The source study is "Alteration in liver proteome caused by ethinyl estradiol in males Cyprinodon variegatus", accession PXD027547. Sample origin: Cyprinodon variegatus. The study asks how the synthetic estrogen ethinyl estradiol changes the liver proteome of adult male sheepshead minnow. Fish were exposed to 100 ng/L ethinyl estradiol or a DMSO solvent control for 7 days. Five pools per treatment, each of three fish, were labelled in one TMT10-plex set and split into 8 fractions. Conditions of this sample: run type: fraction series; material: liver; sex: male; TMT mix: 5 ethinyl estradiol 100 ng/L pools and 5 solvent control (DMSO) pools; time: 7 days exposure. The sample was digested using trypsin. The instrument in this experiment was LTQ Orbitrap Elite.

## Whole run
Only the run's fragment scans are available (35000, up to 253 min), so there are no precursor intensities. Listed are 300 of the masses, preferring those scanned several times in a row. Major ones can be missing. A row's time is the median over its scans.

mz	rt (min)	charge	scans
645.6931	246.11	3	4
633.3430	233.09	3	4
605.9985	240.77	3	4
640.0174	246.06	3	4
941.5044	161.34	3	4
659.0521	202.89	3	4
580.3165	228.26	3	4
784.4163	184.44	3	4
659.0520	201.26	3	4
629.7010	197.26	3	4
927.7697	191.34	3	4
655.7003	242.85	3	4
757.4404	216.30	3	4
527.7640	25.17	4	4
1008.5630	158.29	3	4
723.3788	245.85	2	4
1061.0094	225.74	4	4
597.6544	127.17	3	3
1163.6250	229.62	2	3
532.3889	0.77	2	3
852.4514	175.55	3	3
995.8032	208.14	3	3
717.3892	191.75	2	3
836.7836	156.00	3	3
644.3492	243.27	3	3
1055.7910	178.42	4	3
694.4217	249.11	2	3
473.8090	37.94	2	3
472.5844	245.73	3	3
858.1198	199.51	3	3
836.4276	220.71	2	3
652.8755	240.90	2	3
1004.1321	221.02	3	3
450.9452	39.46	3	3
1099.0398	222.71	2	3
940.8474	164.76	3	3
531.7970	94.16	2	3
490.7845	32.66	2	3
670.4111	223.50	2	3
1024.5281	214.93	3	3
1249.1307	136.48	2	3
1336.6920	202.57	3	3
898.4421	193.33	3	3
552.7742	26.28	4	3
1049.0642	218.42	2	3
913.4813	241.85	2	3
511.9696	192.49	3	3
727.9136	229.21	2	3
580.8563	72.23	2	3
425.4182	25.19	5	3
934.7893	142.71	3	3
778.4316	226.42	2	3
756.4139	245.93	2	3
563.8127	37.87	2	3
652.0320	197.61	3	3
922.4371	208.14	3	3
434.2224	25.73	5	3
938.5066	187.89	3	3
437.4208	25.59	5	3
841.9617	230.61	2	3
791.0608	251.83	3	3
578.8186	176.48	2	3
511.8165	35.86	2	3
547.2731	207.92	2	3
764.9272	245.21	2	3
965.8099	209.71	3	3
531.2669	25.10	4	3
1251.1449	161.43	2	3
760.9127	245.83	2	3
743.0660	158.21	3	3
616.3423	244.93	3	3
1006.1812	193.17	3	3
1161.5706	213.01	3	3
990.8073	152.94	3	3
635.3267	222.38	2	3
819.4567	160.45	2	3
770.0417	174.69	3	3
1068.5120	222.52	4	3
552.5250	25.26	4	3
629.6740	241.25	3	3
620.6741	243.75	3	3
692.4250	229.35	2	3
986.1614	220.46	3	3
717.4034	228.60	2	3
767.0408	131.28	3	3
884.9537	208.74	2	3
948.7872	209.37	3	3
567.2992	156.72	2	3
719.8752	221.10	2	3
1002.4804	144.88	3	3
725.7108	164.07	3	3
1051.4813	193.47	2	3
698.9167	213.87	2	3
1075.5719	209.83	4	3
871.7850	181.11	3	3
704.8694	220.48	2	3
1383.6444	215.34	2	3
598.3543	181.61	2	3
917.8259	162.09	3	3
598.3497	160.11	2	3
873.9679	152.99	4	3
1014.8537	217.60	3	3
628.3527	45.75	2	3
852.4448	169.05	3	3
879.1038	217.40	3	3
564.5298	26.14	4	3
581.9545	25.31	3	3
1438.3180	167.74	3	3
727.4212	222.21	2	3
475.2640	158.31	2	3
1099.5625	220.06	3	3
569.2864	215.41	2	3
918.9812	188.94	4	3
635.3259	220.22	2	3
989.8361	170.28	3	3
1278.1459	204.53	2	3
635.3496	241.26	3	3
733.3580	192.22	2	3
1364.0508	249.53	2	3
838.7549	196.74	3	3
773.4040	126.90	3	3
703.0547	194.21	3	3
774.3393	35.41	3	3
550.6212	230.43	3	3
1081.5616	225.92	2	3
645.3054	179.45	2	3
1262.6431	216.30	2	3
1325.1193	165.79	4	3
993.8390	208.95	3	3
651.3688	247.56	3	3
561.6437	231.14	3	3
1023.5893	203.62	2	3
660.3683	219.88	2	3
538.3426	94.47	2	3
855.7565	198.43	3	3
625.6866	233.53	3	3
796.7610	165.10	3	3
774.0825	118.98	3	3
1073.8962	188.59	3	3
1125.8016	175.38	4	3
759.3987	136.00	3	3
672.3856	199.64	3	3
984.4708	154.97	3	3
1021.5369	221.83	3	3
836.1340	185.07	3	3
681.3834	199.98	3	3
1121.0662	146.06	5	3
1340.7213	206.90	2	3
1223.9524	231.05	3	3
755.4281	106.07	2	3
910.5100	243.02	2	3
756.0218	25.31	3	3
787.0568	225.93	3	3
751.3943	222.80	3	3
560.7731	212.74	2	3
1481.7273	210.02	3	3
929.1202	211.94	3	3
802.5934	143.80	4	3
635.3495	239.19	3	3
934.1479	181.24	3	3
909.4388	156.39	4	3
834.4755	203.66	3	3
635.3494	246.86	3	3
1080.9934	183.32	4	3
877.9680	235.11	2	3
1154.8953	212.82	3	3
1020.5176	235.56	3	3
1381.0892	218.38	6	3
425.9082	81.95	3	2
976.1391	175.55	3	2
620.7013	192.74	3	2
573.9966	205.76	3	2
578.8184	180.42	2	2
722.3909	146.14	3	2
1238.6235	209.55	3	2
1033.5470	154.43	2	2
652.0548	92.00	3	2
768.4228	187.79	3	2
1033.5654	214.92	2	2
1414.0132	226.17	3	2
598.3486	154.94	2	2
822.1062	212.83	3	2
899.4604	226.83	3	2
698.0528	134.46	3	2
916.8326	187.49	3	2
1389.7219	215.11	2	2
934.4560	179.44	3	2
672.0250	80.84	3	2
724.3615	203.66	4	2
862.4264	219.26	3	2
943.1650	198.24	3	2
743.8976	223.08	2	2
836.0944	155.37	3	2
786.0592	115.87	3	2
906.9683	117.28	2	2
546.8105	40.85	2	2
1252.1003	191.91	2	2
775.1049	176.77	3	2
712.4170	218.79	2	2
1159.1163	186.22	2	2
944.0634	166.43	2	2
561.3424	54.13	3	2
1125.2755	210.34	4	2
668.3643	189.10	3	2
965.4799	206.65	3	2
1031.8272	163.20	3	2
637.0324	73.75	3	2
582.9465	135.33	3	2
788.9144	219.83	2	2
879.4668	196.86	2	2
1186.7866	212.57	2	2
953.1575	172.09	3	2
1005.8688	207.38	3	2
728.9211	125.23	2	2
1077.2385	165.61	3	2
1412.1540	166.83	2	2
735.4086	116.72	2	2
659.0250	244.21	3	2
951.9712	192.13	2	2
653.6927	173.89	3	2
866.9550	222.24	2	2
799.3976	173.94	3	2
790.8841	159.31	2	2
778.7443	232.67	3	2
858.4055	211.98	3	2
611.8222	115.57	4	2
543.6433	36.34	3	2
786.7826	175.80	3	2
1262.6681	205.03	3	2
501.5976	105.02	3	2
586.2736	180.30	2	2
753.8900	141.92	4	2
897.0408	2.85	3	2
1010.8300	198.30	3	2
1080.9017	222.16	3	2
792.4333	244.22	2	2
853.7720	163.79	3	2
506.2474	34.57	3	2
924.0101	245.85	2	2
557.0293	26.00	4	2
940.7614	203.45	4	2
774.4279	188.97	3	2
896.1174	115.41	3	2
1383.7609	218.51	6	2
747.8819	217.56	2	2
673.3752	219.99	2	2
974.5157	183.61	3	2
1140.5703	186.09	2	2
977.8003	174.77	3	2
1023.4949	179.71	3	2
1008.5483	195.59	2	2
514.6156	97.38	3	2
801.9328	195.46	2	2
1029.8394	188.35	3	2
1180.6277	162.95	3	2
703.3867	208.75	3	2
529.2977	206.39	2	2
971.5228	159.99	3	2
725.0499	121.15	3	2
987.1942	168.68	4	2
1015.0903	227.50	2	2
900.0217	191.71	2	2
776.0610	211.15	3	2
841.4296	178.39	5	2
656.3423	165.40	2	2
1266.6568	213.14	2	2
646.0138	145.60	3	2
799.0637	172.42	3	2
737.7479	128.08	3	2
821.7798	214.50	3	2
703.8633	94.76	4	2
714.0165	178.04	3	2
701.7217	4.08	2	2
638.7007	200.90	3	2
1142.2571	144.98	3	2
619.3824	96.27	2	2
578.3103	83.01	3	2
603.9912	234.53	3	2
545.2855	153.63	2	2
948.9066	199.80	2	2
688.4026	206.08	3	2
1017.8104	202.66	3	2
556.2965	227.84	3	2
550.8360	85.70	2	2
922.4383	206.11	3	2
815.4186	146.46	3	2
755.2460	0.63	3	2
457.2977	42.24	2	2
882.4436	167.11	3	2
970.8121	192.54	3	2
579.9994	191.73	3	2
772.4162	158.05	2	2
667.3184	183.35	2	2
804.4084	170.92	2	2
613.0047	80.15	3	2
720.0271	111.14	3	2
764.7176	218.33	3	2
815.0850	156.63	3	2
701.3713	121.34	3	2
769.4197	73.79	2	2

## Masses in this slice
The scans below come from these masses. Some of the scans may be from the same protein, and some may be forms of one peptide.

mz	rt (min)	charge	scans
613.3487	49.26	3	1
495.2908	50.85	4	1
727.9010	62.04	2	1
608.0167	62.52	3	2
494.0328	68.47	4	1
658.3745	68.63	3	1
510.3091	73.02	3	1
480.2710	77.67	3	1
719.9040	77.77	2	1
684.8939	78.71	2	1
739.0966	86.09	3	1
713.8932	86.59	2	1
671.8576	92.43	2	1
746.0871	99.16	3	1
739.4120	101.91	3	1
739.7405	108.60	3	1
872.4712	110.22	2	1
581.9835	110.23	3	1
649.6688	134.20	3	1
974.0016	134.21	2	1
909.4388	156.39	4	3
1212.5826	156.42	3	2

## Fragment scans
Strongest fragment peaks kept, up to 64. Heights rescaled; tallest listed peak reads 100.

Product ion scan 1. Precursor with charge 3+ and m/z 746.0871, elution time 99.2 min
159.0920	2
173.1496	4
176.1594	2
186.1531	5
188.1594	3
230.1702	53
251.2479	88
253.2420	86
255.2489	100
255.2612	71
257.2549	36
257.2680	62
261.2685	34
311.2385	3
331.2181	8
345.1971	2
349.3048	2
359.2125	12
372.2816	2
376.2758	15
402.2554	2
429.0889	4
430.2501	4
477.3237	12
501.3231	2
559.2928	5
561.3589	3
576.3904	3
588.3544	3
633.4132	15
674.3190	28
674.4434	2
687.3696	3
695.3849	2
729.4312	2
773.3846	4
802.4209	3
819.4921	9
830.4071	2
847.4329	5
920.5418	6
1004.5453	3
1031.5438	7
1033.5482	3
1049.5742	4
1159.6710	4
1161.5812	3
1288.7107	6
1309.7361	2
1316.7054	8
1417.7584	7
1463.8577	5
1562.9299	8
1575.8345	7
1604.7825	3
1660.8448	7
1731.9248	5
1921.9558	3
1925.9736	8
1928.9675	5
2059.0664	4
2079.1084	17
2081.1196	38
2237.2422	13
Putative peptide: [TMT6plex]-EAEDVGK[TMT6plex]ETWGVTK[TMT6plex]
ID confidence: 99%
From: Calreticulin (A0A3Q2G0E5)
Fragment ions:
y1 +K[TMT6plex] 376.2758
y2 +T 477.3237
y3 +V 576.3904
y4 +G 633.4132
y5 +W 819.4921
y6 +T 920.5418
y7 +E 1049.5742
y9 +GK[TMT6plex] 1463.8577
y10 +V 1562.9299
b1 +[TMT6plex]-E 359.2125
b2 +A 430.2501
b3 +E 559.2928
b4 +D 674.3190
b5 +V 773.3846
b6 +G 830.4071
b8 +K[TMT6plex]E 1316.7054
b9 +T 1417.7584
b10(2+) +W 802.4209
b11 +G 1660.8448
a1 331.2181
a2 402.2554
a8 1288.7107
imm(W) 159.0920
tag ion 230.1702

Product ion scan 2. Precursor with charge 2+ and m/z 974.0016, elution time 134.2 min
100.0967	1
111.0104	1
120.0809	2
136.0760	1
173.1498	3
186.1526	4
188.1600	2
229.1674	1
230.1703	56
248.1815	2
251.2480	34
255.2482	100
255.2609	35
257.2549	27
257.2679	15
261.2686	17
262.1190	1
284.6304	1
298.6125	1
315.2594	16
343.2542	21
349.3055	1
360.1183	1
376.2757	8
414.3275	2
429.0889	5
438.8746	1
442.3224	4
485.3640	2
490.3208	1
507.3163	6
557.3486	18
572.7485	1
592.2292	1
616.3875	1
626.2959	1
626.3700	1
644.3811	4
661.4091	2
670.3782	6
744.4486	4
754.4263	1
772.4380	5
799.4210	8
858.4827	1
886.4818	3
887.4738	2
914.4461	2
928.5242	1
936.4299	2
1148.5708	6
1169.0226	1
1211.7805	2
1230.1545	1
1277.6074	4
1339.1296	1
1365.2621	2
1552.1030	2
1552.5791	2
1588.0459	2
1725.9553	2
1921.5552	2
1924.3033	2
Putative peptide: [TMT6plex]-LVDSQNFDEYMK[TMT6plex]
ID confidence: 99%
From: Cellular retinoic acid-binding protein 1 (A0A3Q2DP56)
Fragment ions:
y1 +K[TMT6plex] 376.2757
y2 +M 507.3163
y3 +Y 670.3782
y4 +E 799.4210
y5 +D 914.4461
b1 +[TMT6plex]-L 343.2542
b2 +V 442.3224
b3 +D 557.3486
b4 +S 644.3811
b5 +Q 772.4380
b6 +N 886.4818
b8 +FD 1148.5708
b4-H2O 626.3700
b5-H2O 754.4263
a1 315.2594
a2 414.3275
a4 616.3875
a5 744.4486
a6 858.4827
imm(F) 120.0809
imm(Y) 136.0760
tag ion 230.1703

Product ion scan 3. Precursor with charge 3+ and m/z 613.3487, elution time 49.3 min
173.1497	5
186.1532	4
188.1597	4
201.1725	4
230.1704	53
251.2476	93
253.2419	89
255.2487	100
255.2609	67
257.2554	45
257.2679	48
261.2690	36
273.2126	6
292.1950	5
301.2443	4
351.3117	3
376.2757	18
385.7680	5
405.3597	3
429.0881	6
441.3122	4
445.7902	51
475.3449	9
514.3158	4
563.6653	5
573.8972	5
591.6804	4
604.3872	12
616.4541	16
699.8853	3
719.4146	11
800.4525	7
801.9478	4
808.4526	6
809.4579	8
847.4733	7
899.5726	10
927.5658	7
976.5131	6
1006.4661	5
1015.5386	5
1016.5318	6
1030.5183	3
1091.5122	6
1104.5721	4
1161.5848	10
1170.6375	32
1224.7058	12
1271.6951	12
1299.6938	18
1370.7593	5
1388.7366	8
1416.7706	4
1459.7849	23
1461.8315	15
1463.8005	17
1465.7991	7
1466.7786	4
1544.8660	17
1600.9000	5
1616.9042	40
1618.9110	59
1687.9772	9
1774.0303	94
Putative peptide: [TMT6plex]-M[Oxidation]K[TMT6plex]QEQDEVK[TMT6plex]
ID confidence: 90%
From: Calreticulin (A0A3Q2G0E5)
Fragment ions:
y1 +K[TMT6plex] 376.2757
y2 +V 475.3449
y3 +E 604.3872
y4 +D 719.4146
y5 +Q 847.4733
y6 +E 976.5131
y7 +Q 1104.5721
y8 +K[TMT6plex] 1461.8315
b4-CH4SO 927.5658
b7-CH4SO 1299.6938
tag ion 230.1704

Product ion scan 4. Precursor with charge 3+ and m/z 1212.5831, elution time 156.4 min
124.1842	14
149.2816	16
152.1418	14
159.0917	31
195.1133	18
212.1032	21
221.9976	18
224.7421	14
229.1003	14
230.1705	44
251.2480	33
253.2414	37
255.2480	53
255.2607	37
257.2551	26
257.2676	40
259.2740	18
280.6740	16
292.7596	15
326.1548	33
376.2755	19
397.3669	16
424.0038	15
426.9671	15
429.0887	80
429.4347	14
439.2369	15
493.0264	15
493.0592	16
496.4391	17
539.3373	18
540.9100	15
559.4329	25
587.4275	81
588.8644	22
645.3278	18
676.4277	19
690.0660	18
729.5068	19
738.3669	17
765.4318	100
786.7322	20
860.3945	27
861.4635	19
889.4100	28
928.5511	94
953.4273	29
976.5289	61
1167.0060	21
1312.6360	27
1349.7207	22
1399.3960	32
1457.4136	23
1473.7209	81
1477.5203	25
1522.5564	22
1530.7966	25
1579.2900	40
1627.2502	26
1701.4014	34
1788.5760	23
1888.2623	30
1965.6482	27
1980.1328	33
Putative peptide: [TMT6plex]-K[TMT6plex]PEDWDEDMDGEWEPPMIPNPEYK[TMT6plex] selected as M+1
ID confidence: 90%
From: Calreticulin (A0A3Q2G0E5)
Fragment ions:
y1 +K[TMT6plex] 376.2755
y2 +Y 539.3373
y4 +PE 765.4318
y6 +PN 976.5289
b1 +[TMT6plex]-K[TMT6plex] 587.4275
b4 +PED 928.5511
b8 1473.7209
b10(2+) +MD 860.3945
b12(2+) +GE 953.4273
y5-H2O 861.4635
a1 559.4329
PPM internal 326.1548
PPMI internal 439.2369
imm(W) 159.0917
tag ion 230.1705

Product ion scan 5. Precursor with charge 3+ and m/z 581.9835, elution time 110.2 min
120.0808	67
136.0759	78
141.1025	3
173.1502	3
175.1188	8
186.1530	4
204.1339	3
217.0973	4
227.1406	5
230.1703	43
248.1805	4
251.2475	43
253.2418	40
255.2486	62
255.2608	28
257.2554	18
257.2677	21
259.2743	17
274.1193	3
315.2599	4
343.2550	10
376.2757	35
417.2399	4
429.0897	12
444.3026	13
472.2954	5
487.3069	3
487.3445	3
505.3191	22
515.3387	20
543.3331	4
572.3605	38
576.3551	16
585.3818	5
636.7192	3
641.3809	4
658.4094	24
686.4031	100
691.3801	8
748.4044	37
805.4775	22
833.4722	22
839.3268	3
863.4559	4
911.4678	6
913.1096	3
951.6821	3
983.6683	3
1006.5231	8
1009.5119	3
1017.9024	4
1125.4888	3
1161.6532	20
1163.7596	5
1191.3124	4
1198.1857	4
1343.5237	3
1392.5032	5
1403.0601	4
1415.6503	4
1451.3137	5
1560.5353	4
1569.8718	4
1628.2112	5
Putative peptide: [TMT6plex]-LTAGNFYGDAEK[TMT6plex]
ID confidence: 99%
From: Calreticulin (A0A3Q2G0E5)
Fragment ions:
y1 +K[TMT6plex] 376.2757
y2 +E 505.3191
y3 +A 576.3551
y4 +D 691.3801
y5 +G 748.4044
y6 +Y 911.4678
b1 +[TMT6plex]-L 343.2550
b2 +T 444.3026
b3 +A 515.3387
b4 +G 572.3605
b5 +N 686.4031
b6 +F 833.4722
y2-H2O 487.3069
a1 315.2599
a3 487.3445
a5 658.4094
a6 805.4775
imm(F) 120.0808
imm(Y) 136.0759
tag ion 230.1703

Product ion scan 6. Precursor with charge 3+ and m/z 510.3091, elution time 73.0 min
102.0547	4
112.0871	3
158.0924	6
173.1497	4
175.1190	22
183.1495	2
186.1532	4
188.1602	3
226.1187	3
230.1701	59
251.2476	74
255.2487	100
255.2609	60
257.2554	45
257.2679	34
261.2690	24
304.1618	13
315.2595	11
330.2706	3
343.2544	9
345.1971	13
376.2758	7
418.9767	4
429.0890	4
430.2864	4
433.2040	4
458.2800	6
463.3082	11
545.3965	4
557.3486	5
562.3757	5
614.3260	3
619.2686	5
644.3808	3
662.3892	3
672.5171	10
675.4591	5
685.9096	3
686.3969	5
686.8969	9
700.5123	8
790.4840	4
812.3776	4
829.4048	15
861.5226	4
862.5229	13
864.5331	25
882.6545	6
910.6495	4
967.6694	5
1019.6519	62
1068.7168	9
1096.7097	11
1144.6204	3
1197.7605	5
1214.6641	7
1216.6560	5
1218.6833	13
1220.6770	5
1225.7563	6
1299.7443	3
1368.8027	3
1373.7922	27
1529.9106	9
Putative peptide: [TMT6plex]-LK[TMT6plex]PLGEEER
ID confidence: 99%
From: Thimet oligopeptidase (A0A3Q2CY70)
Fragment ions:
y1 +R 175.1190
y2 +E 304.1618
y3 +E 433.2040
y5 +GE 619.2686
y7 +PL 829.4048
b1 +[TMT6plex]-L 343.2544
b2 +K[TMT6plex] 700.5123
b4 +PL 910.6495
b5 +G 967.6694
b6 +E 1096.7097
b7 +E 1225.7563
y1-NH3 158.0924
y7-NH3 812.3776
a1 315.2595
a2 672.5171
a4 882.6545
a6 1068.7168
a7 1197.7605
imm(E) 102.0547
imm(R-NH3) 112.0871
tag ion 230.1701

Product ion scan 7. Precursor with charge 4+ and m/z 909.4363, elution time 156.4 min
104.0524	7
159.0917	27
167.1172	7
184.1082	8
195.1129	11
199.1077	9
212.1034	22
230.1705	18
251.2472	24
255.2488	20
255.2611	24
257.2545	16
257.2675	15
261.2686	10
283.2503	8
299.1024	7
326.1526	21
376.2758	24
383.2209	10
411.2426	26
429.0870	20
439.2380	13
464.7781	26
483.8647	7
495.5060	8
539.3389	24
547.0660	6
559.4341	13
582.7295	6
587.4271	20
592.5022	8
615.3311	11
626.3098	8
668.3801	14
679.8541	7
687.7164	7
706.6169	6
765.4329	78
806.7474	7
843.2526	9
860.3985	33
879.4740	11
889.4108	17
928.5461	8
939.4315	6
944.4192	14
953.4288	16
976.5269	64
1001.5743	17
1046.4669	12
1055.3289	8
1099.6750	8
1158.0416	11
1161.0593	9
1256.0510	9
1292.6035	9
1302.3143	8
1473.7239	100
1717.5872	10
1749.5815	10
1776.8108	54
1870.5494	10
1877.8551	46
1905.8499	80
Putative peptide: [TMT6plex]-K[TMT6plex]PEDWDEDMDGEWEPPMIPNPEYK[TMT6plex]
ID confidence: 99%
From: Calreticulin (A0A3Q2G0E5)
Fragment ions:
y1 +K[TMT6plex] 376.2758
y2 +Y 539.3389
y3 +E 668.3801
y4 +P 765.4329
y4(2+) 383.2209
y5 +N 879.4740
y6 +P 976.5269
b1 +[TMT6plex]-K[TMT6plex] 587.4271
b4 +PED 928.5461
b4(2+) 464.7781
b6(2+) +WD 615.3311
b7(2+) +E 679.8541
b8 +D 1473.7239
b10(2+) +MD 860.3985
b11 +G 1776.8108
b12 +E 1905.8499
b12(2+) 953.4288
b13(2+) +W 1046.4669
b12-H2O(2+) 944.4192
a1 559.4341
a12 1877.8551
PP-CO internal 167.1172
PN-CO internal 184.1082
PP internal 195.1129
PN internal 212.1034
PPM internal 326.1526
PPMI internal 439.2380
imm(M) 104.0524
imm(W) 159.0917
tag ion 230.1705

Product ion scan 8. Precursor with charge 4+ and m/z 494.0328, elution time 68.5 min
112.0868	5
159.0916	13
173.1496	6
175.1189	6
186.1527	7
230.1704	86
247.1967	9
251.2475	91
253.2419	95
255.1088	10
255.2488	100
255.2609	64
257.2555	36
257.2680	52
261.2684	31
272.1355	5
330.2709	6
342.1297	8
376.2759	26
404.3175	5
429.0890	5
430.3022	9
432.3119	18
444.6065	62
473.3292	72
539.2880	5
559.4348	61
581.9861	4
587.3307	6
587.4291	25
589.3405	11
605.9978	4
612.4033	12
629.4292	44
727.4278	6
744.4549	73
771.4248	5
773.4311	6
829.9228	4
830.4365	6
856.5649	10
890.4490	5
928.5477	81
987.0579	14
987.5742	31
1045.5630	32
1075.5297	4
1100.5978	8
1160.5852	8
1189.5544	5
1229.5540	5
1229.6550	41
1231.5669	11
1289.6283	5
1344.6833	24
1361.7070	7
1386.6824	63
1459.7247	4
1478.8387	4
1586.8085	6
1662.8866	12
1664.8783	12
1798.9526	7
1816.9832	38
Putative peptide: [TMT6plex]-K[TMT6plex]PEDWDDRPK[TMT6plex]
ID confidence: 99%
From: Calreticulin (A0A3Q2G0E5)
Fragment ions:
y1 +K[TMT6plex] 376.2759
y2 +P 473.3292
y3 +R 629.4292
y4 +D 744.4549
y6 +WD 1045.5630
y7 +D 1160.5852
y8 +E 1289.6283
y9 +P 1386.6824
b1 +[TMT6plex]-K[TMT6plex] 587.4291
b4 +PED 928.5477
b6 +WD 1229.6550
b7 +D 1344.6833
y3-NH3 612.4033
y4-NH3 727.4278
a1 559.4348
p(2+) 987.0579
PED internal 342.1297
imm(R-NH3) 112.0868
imm(W) 159.0916
tag ion 230.1704

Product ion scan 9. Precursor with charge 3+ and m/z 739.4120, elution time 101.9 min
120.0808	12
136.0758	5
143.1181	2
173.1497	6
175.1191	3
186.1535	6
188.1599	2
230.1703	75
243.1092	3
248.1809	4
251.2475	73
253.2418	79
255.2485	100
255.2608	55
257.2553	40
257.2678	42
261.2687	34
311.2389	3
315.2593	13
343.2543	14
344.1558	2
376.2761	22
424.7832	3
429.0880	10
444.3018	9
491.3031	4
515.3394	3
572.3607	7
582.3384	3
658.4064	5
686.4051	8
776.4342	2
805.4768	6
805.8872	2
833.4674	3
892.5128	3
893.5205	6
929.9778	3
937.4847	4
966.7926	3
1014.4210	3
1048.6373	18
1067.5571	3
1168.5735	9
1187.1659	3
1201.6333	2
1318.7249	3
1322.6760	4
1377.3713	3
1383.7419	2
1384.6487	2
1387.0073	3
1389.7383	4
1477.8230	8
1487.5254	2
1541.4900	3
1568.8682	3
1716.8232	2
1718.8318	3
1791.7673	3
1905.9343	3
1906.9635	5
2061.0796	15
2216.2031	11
Against scan 5, the neutral mass is about 472.29 Da heavier. Shared peaks include scan 5's b1, b2, b3, b4, b5, b6 and y1. Moved by the same mass: that scan's y3 to 1048.6373 (y5 here), y6 to 1383.7419 (y8 here).
Putative peptide: [TMT6plex]-LTAGNFYGDAEK[TMT6plex]DK[TMT6plex]
ID confidence: 99%
From: Calreticulin (A0A3Q2G0E5)
Fragment ions:
y1 +K[TMT6plex] 376.2761
y2 +D 491.3031
y3(2+) +K[TMT6plex] 424.7832
y5 +AE 1048.6373
y6(2+) +D 582.3384
y8 +YG 1383.7419
y13(2+) 937.4847
b1 +[TMT6plex]-L 343.2543
b2 +T 444.3018
b3 +A 515.3394
b4 +G 572.3607
b5 +N 686.4051
b6 +F 833.4674
b9 +YGD 1168.5735
a1 315.2593
a5 658.4064
a6 805.4768
p 2216.2031
imm(F) 120.0808
imm(Y) 136.0758
tag ion 230.1703

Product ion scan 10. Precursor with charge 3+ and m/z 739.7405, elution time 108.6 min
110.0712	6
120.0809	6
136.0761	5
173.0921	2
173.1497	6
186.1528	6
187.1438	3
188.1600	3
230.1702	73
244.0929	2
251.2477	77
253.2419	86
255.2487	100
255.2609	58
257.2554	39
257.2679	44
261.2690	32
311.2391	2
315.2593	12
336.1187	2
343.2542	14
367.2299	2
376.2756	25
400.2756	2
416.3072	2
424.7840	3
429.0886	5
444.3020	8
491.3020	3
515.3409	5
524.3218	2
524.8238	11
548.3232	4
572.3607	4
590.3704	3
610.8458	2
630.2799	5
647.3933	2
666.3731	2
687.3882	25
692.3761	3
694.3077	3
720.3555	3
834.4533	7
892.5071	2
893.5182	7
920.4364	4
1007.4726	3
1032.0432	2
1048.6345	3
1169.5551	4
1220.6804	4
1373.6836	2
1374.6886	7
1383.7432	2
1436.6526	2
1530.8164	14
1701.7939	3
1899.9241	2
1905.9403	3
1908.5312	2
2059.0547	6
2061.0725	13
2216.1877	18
Compared with scan 9, the neutral mass is about 0.99 Da heavier. Recurring here: that scan's b2, b3, b4, y1, y2, y3(2+), y5 and y8. Moved by the same mass: that scan's b5 to 687.3882, b6 to 834.4533, b9 to 1169.5551.
Putative peptide: [TMT6plex]-LTAGN[Deamidated]FYGDAEK[TMT6plex]DK[TMT6plex]
ID confidence: 99%
From: Calreticulin (A0A3Q2G0E5)
Fragment ions:
y1 +K[TMT6plex] 376.2756
y2 +D 491.3020
y3(2+) +K[TMT6plex] 424.7840
y5 +AE 1048.6345
y5(2+) 524.8238
y7 +GD 1220.6804
y7(2+) 610.8458
y8 +Y 1383.7432
y8(2+) 692.3761
y9 +F 1530.8164
b1 +[TMT6plex]-L 343.2542
b2 +T 444.3020
b3 +A 515.3409
b4 +G 572.3607
b5 +N[Deamidated] 687.3882
b6 +F 834.4533
b9 +YGD 1169.5551
a1 315.2593
a2 416.3072
AGN[Deamidated] internal 244.0929
YGD internal 336.1187
imm(F) 120.0809
imm(Y) 136.0761
tag ion 230.1702

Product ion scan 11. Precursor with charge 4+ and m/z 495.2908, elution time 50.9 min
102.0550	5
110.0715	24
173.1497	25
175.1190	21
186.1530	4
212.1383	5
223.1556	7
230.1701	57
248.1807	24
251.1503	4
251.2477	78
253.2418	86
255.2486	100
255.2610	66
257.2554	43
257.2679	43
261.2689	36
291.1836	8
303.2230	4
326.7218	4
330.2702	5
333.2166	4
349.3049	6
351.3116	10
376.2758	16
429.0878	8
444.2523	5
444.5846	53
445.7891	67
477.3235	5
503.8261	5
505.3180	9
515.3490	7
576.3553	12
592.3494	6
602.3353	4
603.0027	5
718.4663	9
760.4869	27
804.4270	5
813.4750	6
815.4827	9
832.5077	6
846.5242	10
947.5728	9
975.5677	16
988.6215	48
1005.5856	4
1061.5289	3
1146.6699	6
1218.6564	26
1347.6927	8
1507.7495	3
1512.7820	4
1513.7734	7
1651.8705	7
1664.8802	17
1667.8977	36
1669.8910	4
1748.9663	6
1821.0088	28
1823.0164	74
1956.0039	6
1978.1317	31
Putative peptide: [TMT6plex]-MK[TMT6plex]QEQDEVK[TMT6plex]R
ID confidence: 90%
From: Calreticulin (A0A3Q2G0E5)
Fragment ions:
y1 +R 175.1190
y4 +EVK[TMT6plex] 760.4869
b2 +[TMT6plex]-MK[TMT6plex] 718.4663
b3 +Q 846.5242
b4 +E 975.5677
b6 +QD 1218.6564
b7 +E 1347.6927
y2-NH3 515.3490
a1 333.2166
a4 947.5728
p 1978.1317
imm(E) 102.0550
tag ion 230.1701

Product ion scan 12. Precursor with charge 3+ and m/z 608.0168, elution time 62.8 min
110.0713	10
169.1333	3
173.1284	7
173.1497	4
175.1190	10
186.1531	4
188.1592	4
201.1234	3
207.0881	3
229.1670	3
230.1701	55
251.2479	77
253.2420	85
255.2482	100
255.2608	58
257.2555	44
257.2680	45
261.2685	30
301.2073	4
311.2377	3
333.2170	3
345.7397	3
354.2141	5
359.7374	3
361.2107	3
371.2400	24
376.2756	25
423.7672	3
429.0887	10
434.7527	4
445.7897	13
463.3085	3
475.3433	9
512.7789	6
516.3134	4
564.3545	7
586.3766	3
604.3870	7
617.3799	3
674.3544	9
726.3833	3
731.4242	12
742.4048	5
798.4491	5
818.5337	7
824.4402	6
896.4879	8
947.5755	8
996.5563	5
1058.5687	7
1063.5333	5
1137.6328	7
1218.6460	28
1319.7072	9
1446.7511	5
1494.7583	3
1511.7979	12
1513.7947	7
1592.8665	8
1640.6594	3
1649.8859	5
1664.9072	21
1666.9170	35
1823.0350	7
Relative to scan 3, the neutral mass is about 16.00 Da lighter. The peaks in common include that scan's y1, y2 and y3.
Putative peptide: [TMT6plex]-MK[TMT6plex]QEQDEVK[TMT6plex]
ID confidence: 90%
From: Calreticulin (A0A3Q2G0E5)
Fragment ions:
y1 +K[TMT6plex] 376.2756
y2 +V 475.3433
y3 +E 604.3870
y8(2+) 731.4242
b1 +[TMT6plex]-M 361.2107
b2(2+) +K[TMT6plex] 359.7374
b3(2+) +Q 423.7672
b6 +EQD 1218.6460
b7(2+) +E 674.3544
y3-H2O 586.3766
a1 333.2170
a3 818.5337
tag ion 230.1701

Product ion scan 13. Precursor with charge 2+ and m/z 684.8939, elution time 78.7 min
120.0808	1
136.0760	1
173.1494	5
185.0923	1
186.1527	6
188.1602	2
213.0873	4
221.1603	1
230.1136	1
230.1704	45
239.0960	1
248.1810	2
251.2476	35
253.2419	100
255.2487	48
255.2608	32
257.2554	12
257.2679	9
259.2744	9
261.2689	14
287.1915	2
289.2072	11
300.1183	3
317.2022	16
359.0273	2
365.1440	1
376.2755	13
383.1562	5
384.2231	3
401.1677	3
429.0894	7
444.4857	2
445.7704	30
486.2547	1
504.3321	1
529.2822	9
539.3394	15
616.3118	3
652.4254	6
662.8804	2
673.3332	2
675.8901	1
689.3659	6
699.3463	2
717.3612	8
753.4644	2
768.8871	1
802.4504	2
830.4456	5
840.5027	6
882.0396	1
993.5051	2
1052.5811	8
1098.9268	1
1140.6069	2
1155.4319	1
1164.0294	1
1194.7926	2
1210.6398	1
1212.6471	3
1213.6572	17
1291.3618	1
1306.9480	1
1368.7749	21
Putative peptide: [TMT6plex]-SPDSTIYK[TMT6plex]
ID confidence: 99%
From: Calreticulin (A0A3Q2G0E5)
Fragment ions:
y1 +K[TMT6plex] 376.2755
y2 +Y 539.3394
y3 +I 652.4254
y4 +T 753.4644
y5 +S 840.5027
y7 +PD 1052.5811
b1 +[TMT6plex]-S 317.2022
b3 +PD 529.2822
b4 +S 616.3118
b5 +T 717.3612
b6 +I 830.4456
b7 +Y 993.5051
b5-H2O 699.3463
a1 289.2072
a5 689.3659
a6 802.4504
p-H2O(2+) 675.8901
p 1368.7749
imm(Y) 136.0760
tag ion 230.1704

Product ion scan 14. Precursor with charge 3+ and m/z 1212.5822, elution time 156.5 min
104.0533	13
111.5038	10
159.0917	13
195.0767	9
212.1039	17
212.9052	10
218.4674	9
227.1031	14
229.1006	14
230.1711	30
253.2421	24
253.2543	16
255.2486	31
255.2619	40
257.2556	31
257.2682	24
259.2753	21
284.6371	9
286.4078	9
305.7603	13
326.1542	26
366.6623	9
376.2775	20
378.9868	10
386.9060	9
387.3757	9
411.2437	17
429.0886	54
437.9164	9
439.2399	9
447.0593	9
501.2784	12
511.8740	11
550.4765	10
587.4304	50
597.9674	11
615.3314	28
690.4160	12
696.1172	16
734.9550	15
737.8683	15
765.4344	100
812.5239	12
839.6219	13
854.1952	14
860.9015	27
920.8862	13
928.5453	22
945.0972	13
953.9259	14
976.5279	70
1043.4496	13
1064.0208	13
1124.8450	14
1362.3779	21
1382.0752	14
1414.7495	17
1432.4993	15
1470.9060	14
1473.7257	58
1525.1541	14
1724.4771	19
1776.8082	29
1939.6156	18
Putative peptide: [TMT6plex]-K[TMT6plex]PEDWDEDMDGEWEPPMIPNPEYK[TMT6plex] selected as M+1
ID confidence: 90%
From: Calreticulin (A0A3Q2G0E5)
Fragment ions:
y1 +K[TMT6plex] 376.2775
y4 +PEY 765.4344
y6 +PN 976.5279
y10 1414.7495
b1 +[TMT6plex]-K[TMT6plex] 587.4304
b4 +PED 928.5453
b6(2+) +WD 615.3314
b8 +ED 1473.7257
b11 +MDG 1776.8082
PPM internal 326.1542
PPMI internal 439.2399
imm(M) 104.0533
imm(W) 159.0917
tag ion 230.1711

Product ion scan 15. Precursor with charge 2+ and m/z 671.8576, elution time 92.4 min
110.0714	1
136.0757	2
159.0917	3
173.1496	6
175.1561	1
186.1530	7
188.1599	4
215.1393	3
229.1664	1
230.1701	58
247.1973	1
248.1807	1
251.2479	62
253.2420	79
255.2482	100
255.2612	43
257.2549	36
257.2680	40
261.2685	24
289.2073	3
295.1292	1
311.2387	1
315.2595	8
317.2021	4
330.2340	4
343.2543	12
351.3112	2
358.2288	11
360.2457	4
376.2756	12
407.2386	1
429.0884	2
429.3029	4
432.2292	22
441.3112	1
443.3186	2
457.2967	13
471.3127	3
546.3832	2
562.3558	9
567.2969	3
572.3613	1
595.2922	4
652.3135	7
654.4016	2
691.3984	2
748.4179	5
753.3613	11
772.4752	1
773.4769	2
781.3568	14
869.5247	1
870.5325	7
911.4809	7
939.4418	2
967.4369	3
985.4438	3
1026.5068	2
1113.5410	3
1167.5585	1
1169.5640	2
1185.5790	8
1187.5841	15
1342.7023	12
Putative peptide: [TMT6plex]-SDYGEWK[TMT6plex]
ID confidence: 90%
From: Calreticulin (A0A3Q2G0E5)
Fragment ions:
y1 +K[TMT6plex] 376.2756
y2 +W 562.3558
y3 +E 691.3984
y4 +G 748.4179
y5 +Y 911.4809
y6 +D 1026.5068
b1 +[TMT6plex]-S 317.2021
b2 +D 432.2292
b3 +Y 595.2922
b4 +G 652.3135
b5 +E 781.3568
b6 +W 967.4369
a1 289.2073
a3 567.2969
a5 753.3613
a6 939.4418
p 1342.7023
imm(Y) 136.0757
imm(W) 159.0917
tag ion 230.1701

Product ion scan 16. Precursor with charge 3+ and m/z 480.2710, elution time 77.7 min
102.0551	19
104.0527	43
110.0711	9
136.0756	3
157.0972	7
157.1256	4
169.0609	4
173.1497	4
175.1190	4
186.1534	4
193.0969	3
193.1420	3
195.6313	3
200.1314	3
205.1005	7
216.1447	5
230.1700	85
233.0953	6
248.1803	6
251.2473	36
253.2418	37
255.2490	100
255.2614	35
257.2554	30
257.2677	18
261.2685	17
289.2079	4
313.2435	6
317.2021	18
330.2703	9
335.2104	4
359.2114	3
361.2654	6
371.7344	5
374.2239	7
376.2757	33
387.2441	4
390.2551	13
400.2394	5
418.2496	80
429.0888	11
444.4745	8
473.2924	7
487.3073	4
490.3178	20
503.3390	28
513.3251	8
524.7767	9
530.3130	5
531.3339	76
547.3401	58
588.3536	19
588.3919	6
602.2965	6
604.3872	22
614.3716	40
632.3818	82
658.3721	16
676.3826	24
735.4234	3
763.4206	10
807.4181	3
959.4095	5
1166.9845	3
Putative peptide: [TMT6plex]-STLTMEGNK[TMT6plex]
ID confidence: 99%
From: Cellular retinoic acid-binding protein 1 (A0A3Q2DP56)
Fragment ions:
y1 +K[TMT6plex] 376.2757
y2 +N 490.3178
y3 +G 547.3401
y4 +E 676.3826
y5 +M 807.4181
b1 +[TMT6plex]-S 317.2021
b2 +T 418.2496
b3 +L 531.3339
b4 +T 632.3818
b5 +M 763.4206
y2-NH3 473.2924
y3-NH3 530.3130
y4-H2O 658.3721
b2-H2O 400.2394
b3-H2O 513.3251
b4-H2O 614.3716
a1 289.2079
a2 390.2551
a3 503.3390
a4 604.3872
a5 735.4234
TM-CO internal 205.1005
TM internal 233.0953
imm(E) 102.0551
imm(M) 104.0527
tag ion 230.1700

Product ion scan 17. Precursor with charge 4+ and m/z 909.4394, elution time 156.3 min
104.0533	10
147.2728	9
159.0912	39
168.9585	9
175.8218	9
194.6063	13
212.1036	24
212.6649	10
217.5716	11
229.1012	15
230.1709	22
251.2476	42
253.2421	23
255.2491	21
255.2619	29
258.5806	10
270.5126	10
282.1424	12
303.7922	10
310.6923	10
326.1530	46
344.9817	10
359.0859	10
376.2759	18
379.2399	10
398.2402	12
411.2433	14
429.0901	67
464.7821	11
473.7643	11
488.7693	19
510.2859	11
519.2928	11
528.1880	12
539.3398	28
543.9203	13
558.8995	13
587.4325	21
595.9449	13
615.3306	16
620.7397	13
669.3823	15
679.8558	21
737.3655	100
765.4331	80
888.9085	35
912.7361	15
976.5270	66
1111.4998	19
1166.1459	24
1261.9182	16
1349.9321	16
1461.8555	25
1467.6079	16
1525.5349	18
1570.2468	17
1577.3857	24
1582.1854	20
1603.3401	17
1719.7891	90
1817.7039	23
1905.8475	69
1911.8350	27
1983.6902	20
Same precursor as scan 7 and at about the same time. Shared peaks include scan 7's b4(2+), b6(2+), b7(2+), b12, y1, y2, y4 and y6.
Putative peptide: [TMT6plex]-K[TMT6plex]PEDWDEDMDGEWEPPMIPNPEYK[TMT6plex]
ID confidence: 99%
From: Calreticulin (A0A3Q2G0E5)
Fragment ions:
y1 +K[TMT6plex] 376.2759
y2 +Y 539.3398
y4 +PE 765.4331
y6 +PN 976.5270
y6(2+) 488.7693
b1 +[TMT6plex]-K[TMT6plex] 587.4325
b4(2+) +PED 464.7821
b6(2+) +WD 615.3306
b7(2+) +E 679.8558
b8(2+) +D 737.3655
b10 +MD 1719.7891
b11(2+) +G 888.9085
b12 +E 1905.8475
y22-NH3(2+) 1467.6079
PN internal 212.1036
PM internal 229.1012
PPM internal 326.1530
imm(M) 104.0533
imm(W) 159.0912
tag ion 230.1709

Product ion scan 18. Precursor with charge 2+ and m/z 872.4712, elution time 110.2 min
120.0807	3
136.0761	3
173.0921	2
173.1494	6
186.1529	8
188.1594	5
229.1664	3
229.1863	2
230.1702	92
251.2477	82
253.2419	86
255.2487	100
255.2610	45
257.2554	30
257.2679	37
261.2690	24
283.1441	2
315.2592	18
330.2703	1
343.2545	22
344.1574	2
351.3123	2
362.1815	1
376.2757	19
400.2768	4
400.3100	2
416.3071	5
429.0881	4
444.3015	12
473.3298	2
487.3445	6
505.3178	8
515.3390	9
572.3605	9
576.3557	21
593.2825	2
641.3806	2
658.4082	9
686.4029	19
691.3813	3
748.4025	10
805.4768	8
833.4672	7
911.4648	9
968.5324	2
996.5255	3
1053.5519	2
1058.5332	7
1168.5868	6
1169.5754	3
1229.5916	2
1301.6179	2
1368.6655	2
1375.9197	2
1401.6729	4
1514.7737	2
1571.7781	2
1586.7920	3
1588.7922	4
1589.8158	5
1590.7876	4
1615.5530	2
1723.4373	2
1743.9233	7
The same neutral mass as scan 5, at another charge and at about the same time. The peaks in common include that scan's b5, b6, y1, y2, y3, y4, y5 and y6.
Putative peptide: [TMT6plex]-LTAGNFYGDAEK[TMT6plex]
ID confidence: 99%
From: Calreticulin (A0A3Q2G0E5)
Fragment ions:
y1 +K[TMT6plex] 376.2757
y2 +E 505.3178
y3 +A 576.3557
y4 +D 691.3813
y5 +G 748.4025
y6 +Y 911.4648
y7 +F 1058.5332
y9 +GN 1229.5916
y11 +TA 1401.6729
b1 +[TMT6plex]-L 343.2545
b2 +T 444.3015
b3 +A 515.3390
b4 +G 572.3605
b5 +N 686.4029
b6 +F 833.4672
b7 +Y 996.5255
b8 +G 1053.5519
b9 +D 1168.5868
b11 +AE 1368.6655
a1 315.2592
a2 416.3071
a3 487.3445
a5 658.4082
a6 805.4768
p 1743.9233
TAGN internal 344.1574
imm(F) 120.0807
imm(Y) 136.0761
tag ion 230.1702

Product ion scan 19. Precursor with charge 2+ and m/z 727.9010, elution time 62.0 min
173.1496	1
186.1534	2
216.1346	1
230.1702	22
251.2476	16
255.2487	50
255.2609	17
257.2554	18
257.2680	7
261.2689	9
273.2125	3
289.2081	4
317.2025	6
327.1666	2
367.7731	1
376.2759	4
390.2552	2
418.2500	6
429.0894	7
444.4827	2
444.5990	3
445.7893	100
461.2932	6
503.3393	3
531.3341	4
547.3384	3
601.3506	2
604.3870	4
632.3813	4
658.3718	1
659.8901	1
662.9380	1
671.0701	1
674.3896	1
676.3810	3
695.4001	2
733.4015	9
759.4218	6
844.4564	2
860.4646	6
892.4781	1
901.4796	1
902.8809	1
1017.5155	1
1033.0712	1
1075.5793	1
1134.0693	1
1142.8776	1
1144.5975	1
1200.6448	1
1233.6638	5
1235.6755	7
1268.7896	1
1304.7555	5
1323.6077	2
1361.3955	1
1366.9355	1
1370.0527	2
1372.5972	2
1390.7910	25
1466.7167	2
Compared with scan 16, this peptide measures about 16.00 Da heavier. The peaks in common include scan 16's b1, b2, b3, b4, y1, y3 and y4.
Putative peptide: [TMT6plex]-STLTM[Oxidation]EGNK[TMT6plex]
ID confidence: 90%
From: Cellular retinoic acid-binding protein 1 (A0A3Q2DP56)
Fragment ions:
y1 +K[TMT6plex] 376.2759
y3 +GN 547.3384
y4 +E 676.3810
b1 +[TMT6plex]-S 317.2025
b2 +T 418.2500
b3 +L 531.3341
b4 +T 632.3813
y4-H2O 658.3718
y5-CH4SO 759.4218
y6-CH4SO 860.4646
b6-CH4SO 844.4564
b7-CH4SO 901.4796
a1 289.2081
a2 390.2552
a3 503.3393
a4 604.3870
tag ion 230.1702

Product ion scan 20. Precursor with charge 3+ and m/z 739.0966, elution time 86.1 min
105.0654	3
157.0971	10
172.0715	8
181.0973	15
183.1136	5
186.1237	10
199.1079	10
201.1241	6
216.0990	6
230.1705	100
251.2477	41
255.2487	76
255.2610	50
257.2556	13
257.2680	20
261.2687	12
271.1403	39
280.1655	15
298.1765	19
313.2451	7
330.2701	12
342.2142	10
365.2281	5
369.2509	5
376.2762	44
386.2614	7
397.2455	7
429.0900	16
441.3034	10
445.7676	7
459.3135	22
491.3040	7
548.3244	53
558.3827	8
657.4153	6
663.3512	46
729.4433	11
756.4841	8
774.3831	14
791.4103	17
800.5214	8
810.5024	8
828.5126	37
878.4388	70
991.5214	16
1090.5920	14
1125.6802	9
Putative peptide: VGNVTK[TMT6plex]PTVVISQDGDK[TMT6plex]
ID confidence: 99%
From: Cellular retinoic acid-binding protein 1 (A0A3Q2DP56)
Fragment ions:
y1 +K[TMT6plex] 376.2762
y2 +D 491.3040
y3 +G 548.3244
y4 +D 663.3512
y5 +Q 791.4103
y6 +S 878.4388
y7 +I 991.5214
y8 +V 1090.5920
b2 +VG 157.0971
b3 +N 271.1403
b6 +VTK[TMT6plex] 828.5126
b9 +PTV 1125.6802
y5-NH3 774.3831
b6-H2O 810.5024
a6 800.5214
GN internal 172.0715
PT-H2O internal 181.0973
VT-H2O internal 183.1136
PT internal 199.1079
VT internal 201.1241
SQ internal 216.0990
PTV-H2O internal 280.1655
PTV internal 298.1765
PTVV internal 397.2455
TK[TMT6plex]-H2O internal 441.3034
TK[TMT6plex] internal 459.3135
VTK[TMT6plex] internal 558.3827
TK[TMT6plex]PT internal 657.4153
tag ion 230.1705

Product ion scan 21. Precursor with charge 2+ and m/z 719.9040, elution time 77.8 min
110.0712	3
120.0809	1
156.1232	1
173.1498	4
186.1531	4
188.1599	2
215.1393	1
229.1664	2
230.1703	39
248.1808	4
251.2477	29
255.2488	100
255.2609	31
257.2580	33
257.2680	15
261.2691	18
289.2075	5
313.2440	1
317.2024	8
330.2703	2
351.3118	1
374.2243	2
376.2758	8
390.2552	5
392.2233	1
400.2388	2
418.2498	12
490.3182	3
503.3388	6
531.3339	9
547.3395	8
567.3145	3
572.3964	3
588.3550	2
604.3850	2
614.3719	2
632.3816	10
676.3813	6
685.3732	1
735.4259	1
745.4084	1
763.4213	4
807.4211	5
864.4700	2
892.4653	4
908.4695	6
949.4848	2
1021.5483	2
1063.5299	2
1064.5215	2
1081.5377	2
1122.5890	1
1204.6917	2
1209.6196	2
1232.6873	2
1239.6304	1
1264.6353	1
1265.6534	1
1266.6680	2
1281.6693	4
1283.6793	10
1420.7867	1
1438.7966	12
The same neutral mass as scan 16, at another charge and at about the same time. The peaks in common include that scan's b3, b4, b5, y1, y2, y3, y4 and y5.
Putative peptide: [TMT6plex]-STLTMEGNK[TMT6plex]
ID confidence: 99%
From: Cellular retinoic acid-binding protein 1 (A0A3Q2DP56)
Fragment ions:
y1 +K[TMT6plex] 376.2758
y2 +N 490.3182
y3 +G 547.3395
y4 +E 676.3813
y5 +M 807.4211
y6 +T 908.4695
y7 +L 1021.5483
b1 +[TMT6plex]-S 317.2024
b2 +T 418.2498
b3 +L 531.3339
b4 +T 632.3816
b5 +M 763.4213
b6 +E 892.4653
b7 +G 949.4848
b8 +N 1063.5299
b2-H2O 400.2388
b4-H2O 614.3719
b5-H2O 745.4084
a1 289.2075
a2 390.2552
a3 503.3388
a4 604.3850
a5 735.4259
a6 864.4700
p 1438.7966
tag ion 230.1703

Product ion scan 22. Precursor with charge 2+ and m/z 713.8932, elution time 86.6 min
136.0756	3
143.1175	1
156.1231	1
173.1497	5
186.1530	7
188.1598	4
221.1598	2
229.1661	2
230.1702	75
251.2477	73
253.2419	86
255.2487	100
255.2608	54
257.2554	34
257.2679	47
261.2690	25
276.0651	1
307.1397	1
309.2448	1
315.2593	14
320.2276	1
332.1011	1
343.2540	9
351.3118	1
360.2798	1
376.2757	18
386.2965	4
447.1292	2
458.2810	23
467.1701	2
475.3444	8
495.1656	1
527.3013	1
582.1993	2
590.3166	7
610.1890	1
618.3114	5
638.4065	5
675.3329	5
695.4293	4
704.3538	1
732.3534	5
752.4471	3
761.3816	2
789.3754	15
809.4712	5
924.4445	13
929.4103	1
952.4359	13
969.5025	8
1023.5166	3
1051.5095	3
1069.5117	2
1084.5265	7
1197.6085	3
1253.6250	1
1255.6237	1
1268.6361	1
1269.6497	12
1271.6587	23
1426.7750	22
Putative peptide: [TMT6plex]-IDC[Carbamidomethyl]GGGYVK[TMT6plex]
ID confidence: 99%
From: Calreticulin (A0A3Q2G0E5)
Fragment ions:
y1 +K[TMT6plex] 376.2757
y2 +V 475.3444
y3 +Y 638.4065
y4 +G 695.4293
y5 +G 752.4471
y6 +G 809.4712
y7 +C[Carbamidomethyl] 969.5025
y8 +D 1084.5265
b1 +[TMT6plex]-I 343.2540
b2 +D 458.2810
b3 +C[Carbamidomethyl] 618.3114
b4 +G 675.3329
b5 +G 732.3534
b6 +G 789.3754
b7 +Y 952.4359
b8 +V 1051.5095
a1 315.2593
a3 590.3166
a6 761.3816
a7 924.4445
a8 1023.5166
p 1426.7750
C[Carbamidomethyl]GGG internal 332.1011
imm(Y) 136.0756
tag ion 230.1702

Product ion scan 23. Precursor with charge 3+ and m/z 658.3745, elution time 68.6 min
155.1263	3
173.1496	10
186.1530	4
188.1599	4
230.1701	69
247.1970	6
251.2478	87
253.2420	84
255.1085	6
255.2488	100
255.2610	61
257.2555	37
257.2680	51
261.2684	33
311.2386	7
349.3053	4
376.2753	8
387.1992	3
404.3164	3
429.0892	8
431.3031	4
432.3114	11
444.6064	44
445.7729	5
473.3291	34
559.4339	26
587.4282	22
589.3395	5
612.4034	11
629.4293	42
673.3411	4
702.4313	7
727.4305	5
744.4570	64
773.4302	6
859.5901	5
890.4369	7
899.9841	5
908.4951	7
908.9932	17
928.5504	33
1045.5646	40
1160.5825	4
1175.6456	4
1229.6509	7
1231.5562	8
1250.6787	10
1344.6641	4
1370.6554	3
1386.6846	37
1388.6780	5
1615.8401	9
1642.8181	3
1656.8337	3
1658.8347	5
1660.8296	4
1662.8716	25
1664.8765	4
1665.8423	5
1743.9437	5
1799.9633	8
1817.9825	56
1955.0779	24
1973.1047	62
The same neutral mass as scan 8, in a different charge state and at about the same time. Shared peaks include scan 8's b6, y1, y2, y3, y4, y6, y7 and y9.
Putative peptide: [TMT6plex]-K[TMT6plex]PEDWDDRPK[TMT6plex]
ID confidence: 99%
From: Calreticulin (A0A3Q2G0E5)
Fragment ions:
y1 +K[TMT6plex] 376.2753
y2 +P 473.3291
y3 +R 629.4293
y4 +D 744.4570
y6 +WD 1045.5646
y7 +D 1160.5825
y9 +PE 1386.6846
b1 +[TMT6plex]-K[TMT6plex] 587.4282
b4 +PED 928.5504
b6 +WD 1229.6509
y3-NH3 612.4034
y4-NH3 727.4305
a1 559.4339
p 1973.1047
tag ion 230.1701

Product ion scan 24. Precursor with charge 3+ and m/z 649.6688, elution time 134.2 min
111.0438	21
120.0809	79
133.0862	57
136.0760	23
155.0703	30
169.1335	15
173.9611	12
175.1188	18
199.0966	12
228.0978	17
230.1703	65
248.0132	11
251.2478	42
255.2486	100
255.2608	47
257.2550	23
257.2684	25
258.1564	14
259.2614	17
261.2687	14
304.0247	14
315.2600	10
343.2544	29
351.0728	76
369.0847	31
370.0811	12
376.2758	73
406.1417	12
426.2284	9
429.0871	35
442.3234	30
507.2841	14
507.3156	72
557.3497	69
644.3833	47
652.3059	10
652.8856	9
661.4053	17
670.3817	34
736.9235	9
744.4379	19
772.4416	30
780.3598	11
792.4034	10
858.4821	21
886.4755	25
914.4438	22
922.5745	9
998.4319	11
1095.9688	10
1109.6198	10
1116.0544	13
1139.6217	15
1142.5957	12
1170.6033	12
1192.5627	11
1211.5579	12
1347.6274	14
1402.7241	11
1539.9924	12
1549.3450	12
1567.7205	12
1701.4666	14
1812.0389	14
Same neutral mass as scan 2, at another charge and at about the same time. Recurring here: that scan's b3, b4, b5, b6, y1, y2, y3 and y5.
Putative peptide: [TMT6plex]-LVDSQNFDEYMK[TMT6plex]
ID confidence: 99%
From: Cellular retinoic acid-binding protein 1 (A0A3Q2DP56)
Fragment ions:
y1 +K[TMT6plex] 376.2758
y2 +M 507.3156
y3 +Y 670.3817
y5 +DE 914.4438
y8(2+) +QNF 652.3059
b1 +[TMT6plex]-L 343.2544
b2 +V 442.3234
b3 +D 557.3497
b4 +S 644.3833
b5 +Q 772.4416
b6 +N 886.4755
a1 315.2600
imm(F) 120.0809
imm(Y) 136.0760
tag ion 230.1703

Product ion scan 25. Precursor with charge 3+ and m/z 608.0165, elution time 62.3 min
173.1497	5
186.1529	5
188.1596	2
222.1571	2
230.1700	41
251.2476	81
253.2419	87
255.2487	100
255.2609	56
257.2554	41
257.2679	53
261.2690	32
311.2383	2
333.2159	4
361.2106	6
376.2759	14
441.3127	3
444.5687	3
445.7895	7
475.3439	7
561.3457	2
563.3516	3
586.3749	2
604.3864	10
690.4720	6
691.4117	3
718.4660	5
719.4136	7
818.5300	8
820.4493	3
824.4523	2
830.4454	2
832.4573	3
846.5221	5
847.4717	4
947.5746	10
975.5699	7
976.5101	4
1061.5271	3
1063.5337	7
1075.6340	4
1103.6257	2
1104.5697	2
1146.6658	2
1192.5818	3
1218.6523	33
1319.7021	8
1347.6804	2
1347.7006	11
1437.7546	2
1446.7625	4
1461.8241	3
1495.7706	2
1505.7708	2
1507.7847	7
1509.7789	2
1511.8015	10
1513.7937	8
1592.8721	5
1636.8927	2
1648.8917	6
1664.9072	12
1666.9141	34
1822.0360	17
The same precursor as scan 12 and at about the same time. The peaks in common include scan 12's b1, b6, y1, y2 and y3.
Putative peptide: [TMT6plex]-MK[TMT6plex]QEQDEVK[TMT6plex]
ID confidence: 99%
From: Calreticulin (A0A3Q2G0E5)
Fragment ions:
y1 +K[TMT6plex] 376.2759
y2 +V 475.3439
y3 +E 604.3864
y4 +D 719.4136
y5 +Q 847.4717
y6 +E 976.5101
y7 +Q 1104.5697
y8 +K[TMT6plex] 1461.8241
b1 +[TMT6plex]-M 361.2106
b2 +K[TMT6plex] 718.4660
b3 +Q 846.5221
b4 +E 975.5699
b5 +Q 1103.6257
b6 +D 1218.6523
b7 +E 1347.7006
b8 +V 1446.7625
y3-H2O 586.3749
y5-NH3 830.4454
a1 333.2159
a2 690.4720
a3 818.5300
a4 947.5746
a5 1075.6340
a7 1319.7021
p 1822.0360
tag ion 230.1700

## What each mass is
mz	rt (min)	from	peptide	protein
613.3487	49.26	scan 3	[TMT6plex]-M[Oxidation]K[TMT6plex]QEQDEVK[TMT6plex]	Calreticulin (A0A3Q2G0E5)
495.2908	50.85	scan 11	[TMT6plex]-MK[TMT6plex]QEQDEVK[TMT6plex]R	Calreticulin (A0A3Q2G0E5)
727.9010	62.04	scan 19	[TMT6plex]-STLTM[Oxidation]EGNK[TMT6plex]	Cellular retinoic acid-binding protein 1 (A0A3Q2DP56)
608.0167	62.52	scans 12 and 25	[TMT6plex]-MK[TMT6plex]QEQDEVK[TMT6plex]	Calreticulin (A0A3Q2G0E5)
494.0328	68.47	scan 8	[TMT6plex]-K[TMT6plex]PEDWDDRPK[TMT6plex]	Calreticulin (A0A3Q2G0E5)
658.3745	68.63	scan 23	[TMT6plex]-K[TMT6plex]PEDWDDRPK[TMT6plex]	Calreticulin (A0A3Q2G0E5)
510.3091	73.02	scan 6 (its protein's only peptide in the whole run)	[TMT6plex]-LK[TMT6plex]PLGEEER	Thimet oligopeptidase (A0A3Q2CY70) (rests on one peptide)
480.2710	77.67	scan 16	[TMT6plex]-STLTMEGNK[TMT6plex]	Cellular retinoic acid-binding protein 1 (A0A3Q2DP56)
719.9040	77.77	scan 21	[TMT6plex]-STLTMEGNK[TMT6plex]	Cellular retinoic acid-binding protein 1 (A0A3Q2DP56)
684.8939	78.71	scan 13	[TMT6plex]-SPDSTIYK[TMT6plex]	Calreticulin (A0A3Q2G0E5)
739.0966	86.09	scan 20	VGNVTK[TMT6plex]PTVVISQDGDK[TMT6plex]	Cellular retinoic acid-binding protein 1 (A0A3Q2DP56)
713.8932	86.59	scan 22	[TMT6plex]-IDC[Carbamidomethyl]GGGYVK[TMT6plex]	Calreticulin (A0A3Q2G0E5)
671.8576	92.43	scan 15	[TMT6plex]-SDYGEWK[TMT6plex]	Calreticulin (A0A3Q2G0E5)
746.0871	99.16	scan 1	[TMT6plex]-EAEDVGK[TMT6plex]ETWGVTK[TMT6plex]	Calreticulin (A0A3Q2G0E5)
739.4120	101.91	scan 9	[TMT6plex]-LTAGNFYGDAEK[TMT6plex]DK[TMT6plex]	Calreticulin (A0A3Q2G0E5)
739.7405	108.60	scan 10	[TMT6plex]-LTAGN[Deamidated]FYGDAEK[TMT6plex]DK[TMT6plex]	Calreticulin (A0A3Q2G0E5)
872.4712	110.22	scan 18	[TMT6plex]-LTAGNFYGDAEK[TMT6plex]	Calreticulin (A0A3Q2G0E5)
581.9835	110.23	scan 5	[TMT6plex]-LTAGNFYGDAEK[TMT6plex]	Calreticulin (A0A3Q2G0E5)
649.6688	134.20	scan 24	[TMT6plex]-LVDSQNFDEYMK[TMT6plex]	Cellular retinoic acid-binding protein 1 (A0A3Q2DP56)
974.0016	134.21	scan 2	[TMT6plex]-LVDSQNFDEYMK[TMT6plex]	Cellular retinoic acid-binding protein 1 (A0A3Q2DP56)
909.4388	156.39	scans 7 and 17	[TMT6plex]-K[TMT6plex]PEDWDEDMDGEWEPPMIPNPEYK[TMT6plex]	Calreticulin (A0A3Q2G0E5)
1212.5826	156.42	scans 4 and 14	[TMT6plex]-K[TMT6plex]PEDWDEDMDGEWEPPMIPNPEYK[TMT6plex] selected as M+1	Calreticulin (A0A3Q2G0E5)

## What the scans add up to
- Scans 1, 3, 4, 5, 7, 8, 9, 10, 11, 12, 13, 14, 15, 17, 18, 22, 23 and 25: 10 peptides of Calreticulin (A0A3Q2G0E5). These scans cover residues 43-63, 102-110, 214-223, 248-271, 299-306, 337-350 and 356-365 of its 421 residues.
- Scans 2, 16, 19, 20, 21 and 24: 3 peptides of Cellular retinoic acid-binding protein 1 (A0A3Q2DP56). These scans cover residues 11-22, 33-49 and 83-91 of its 132 residues.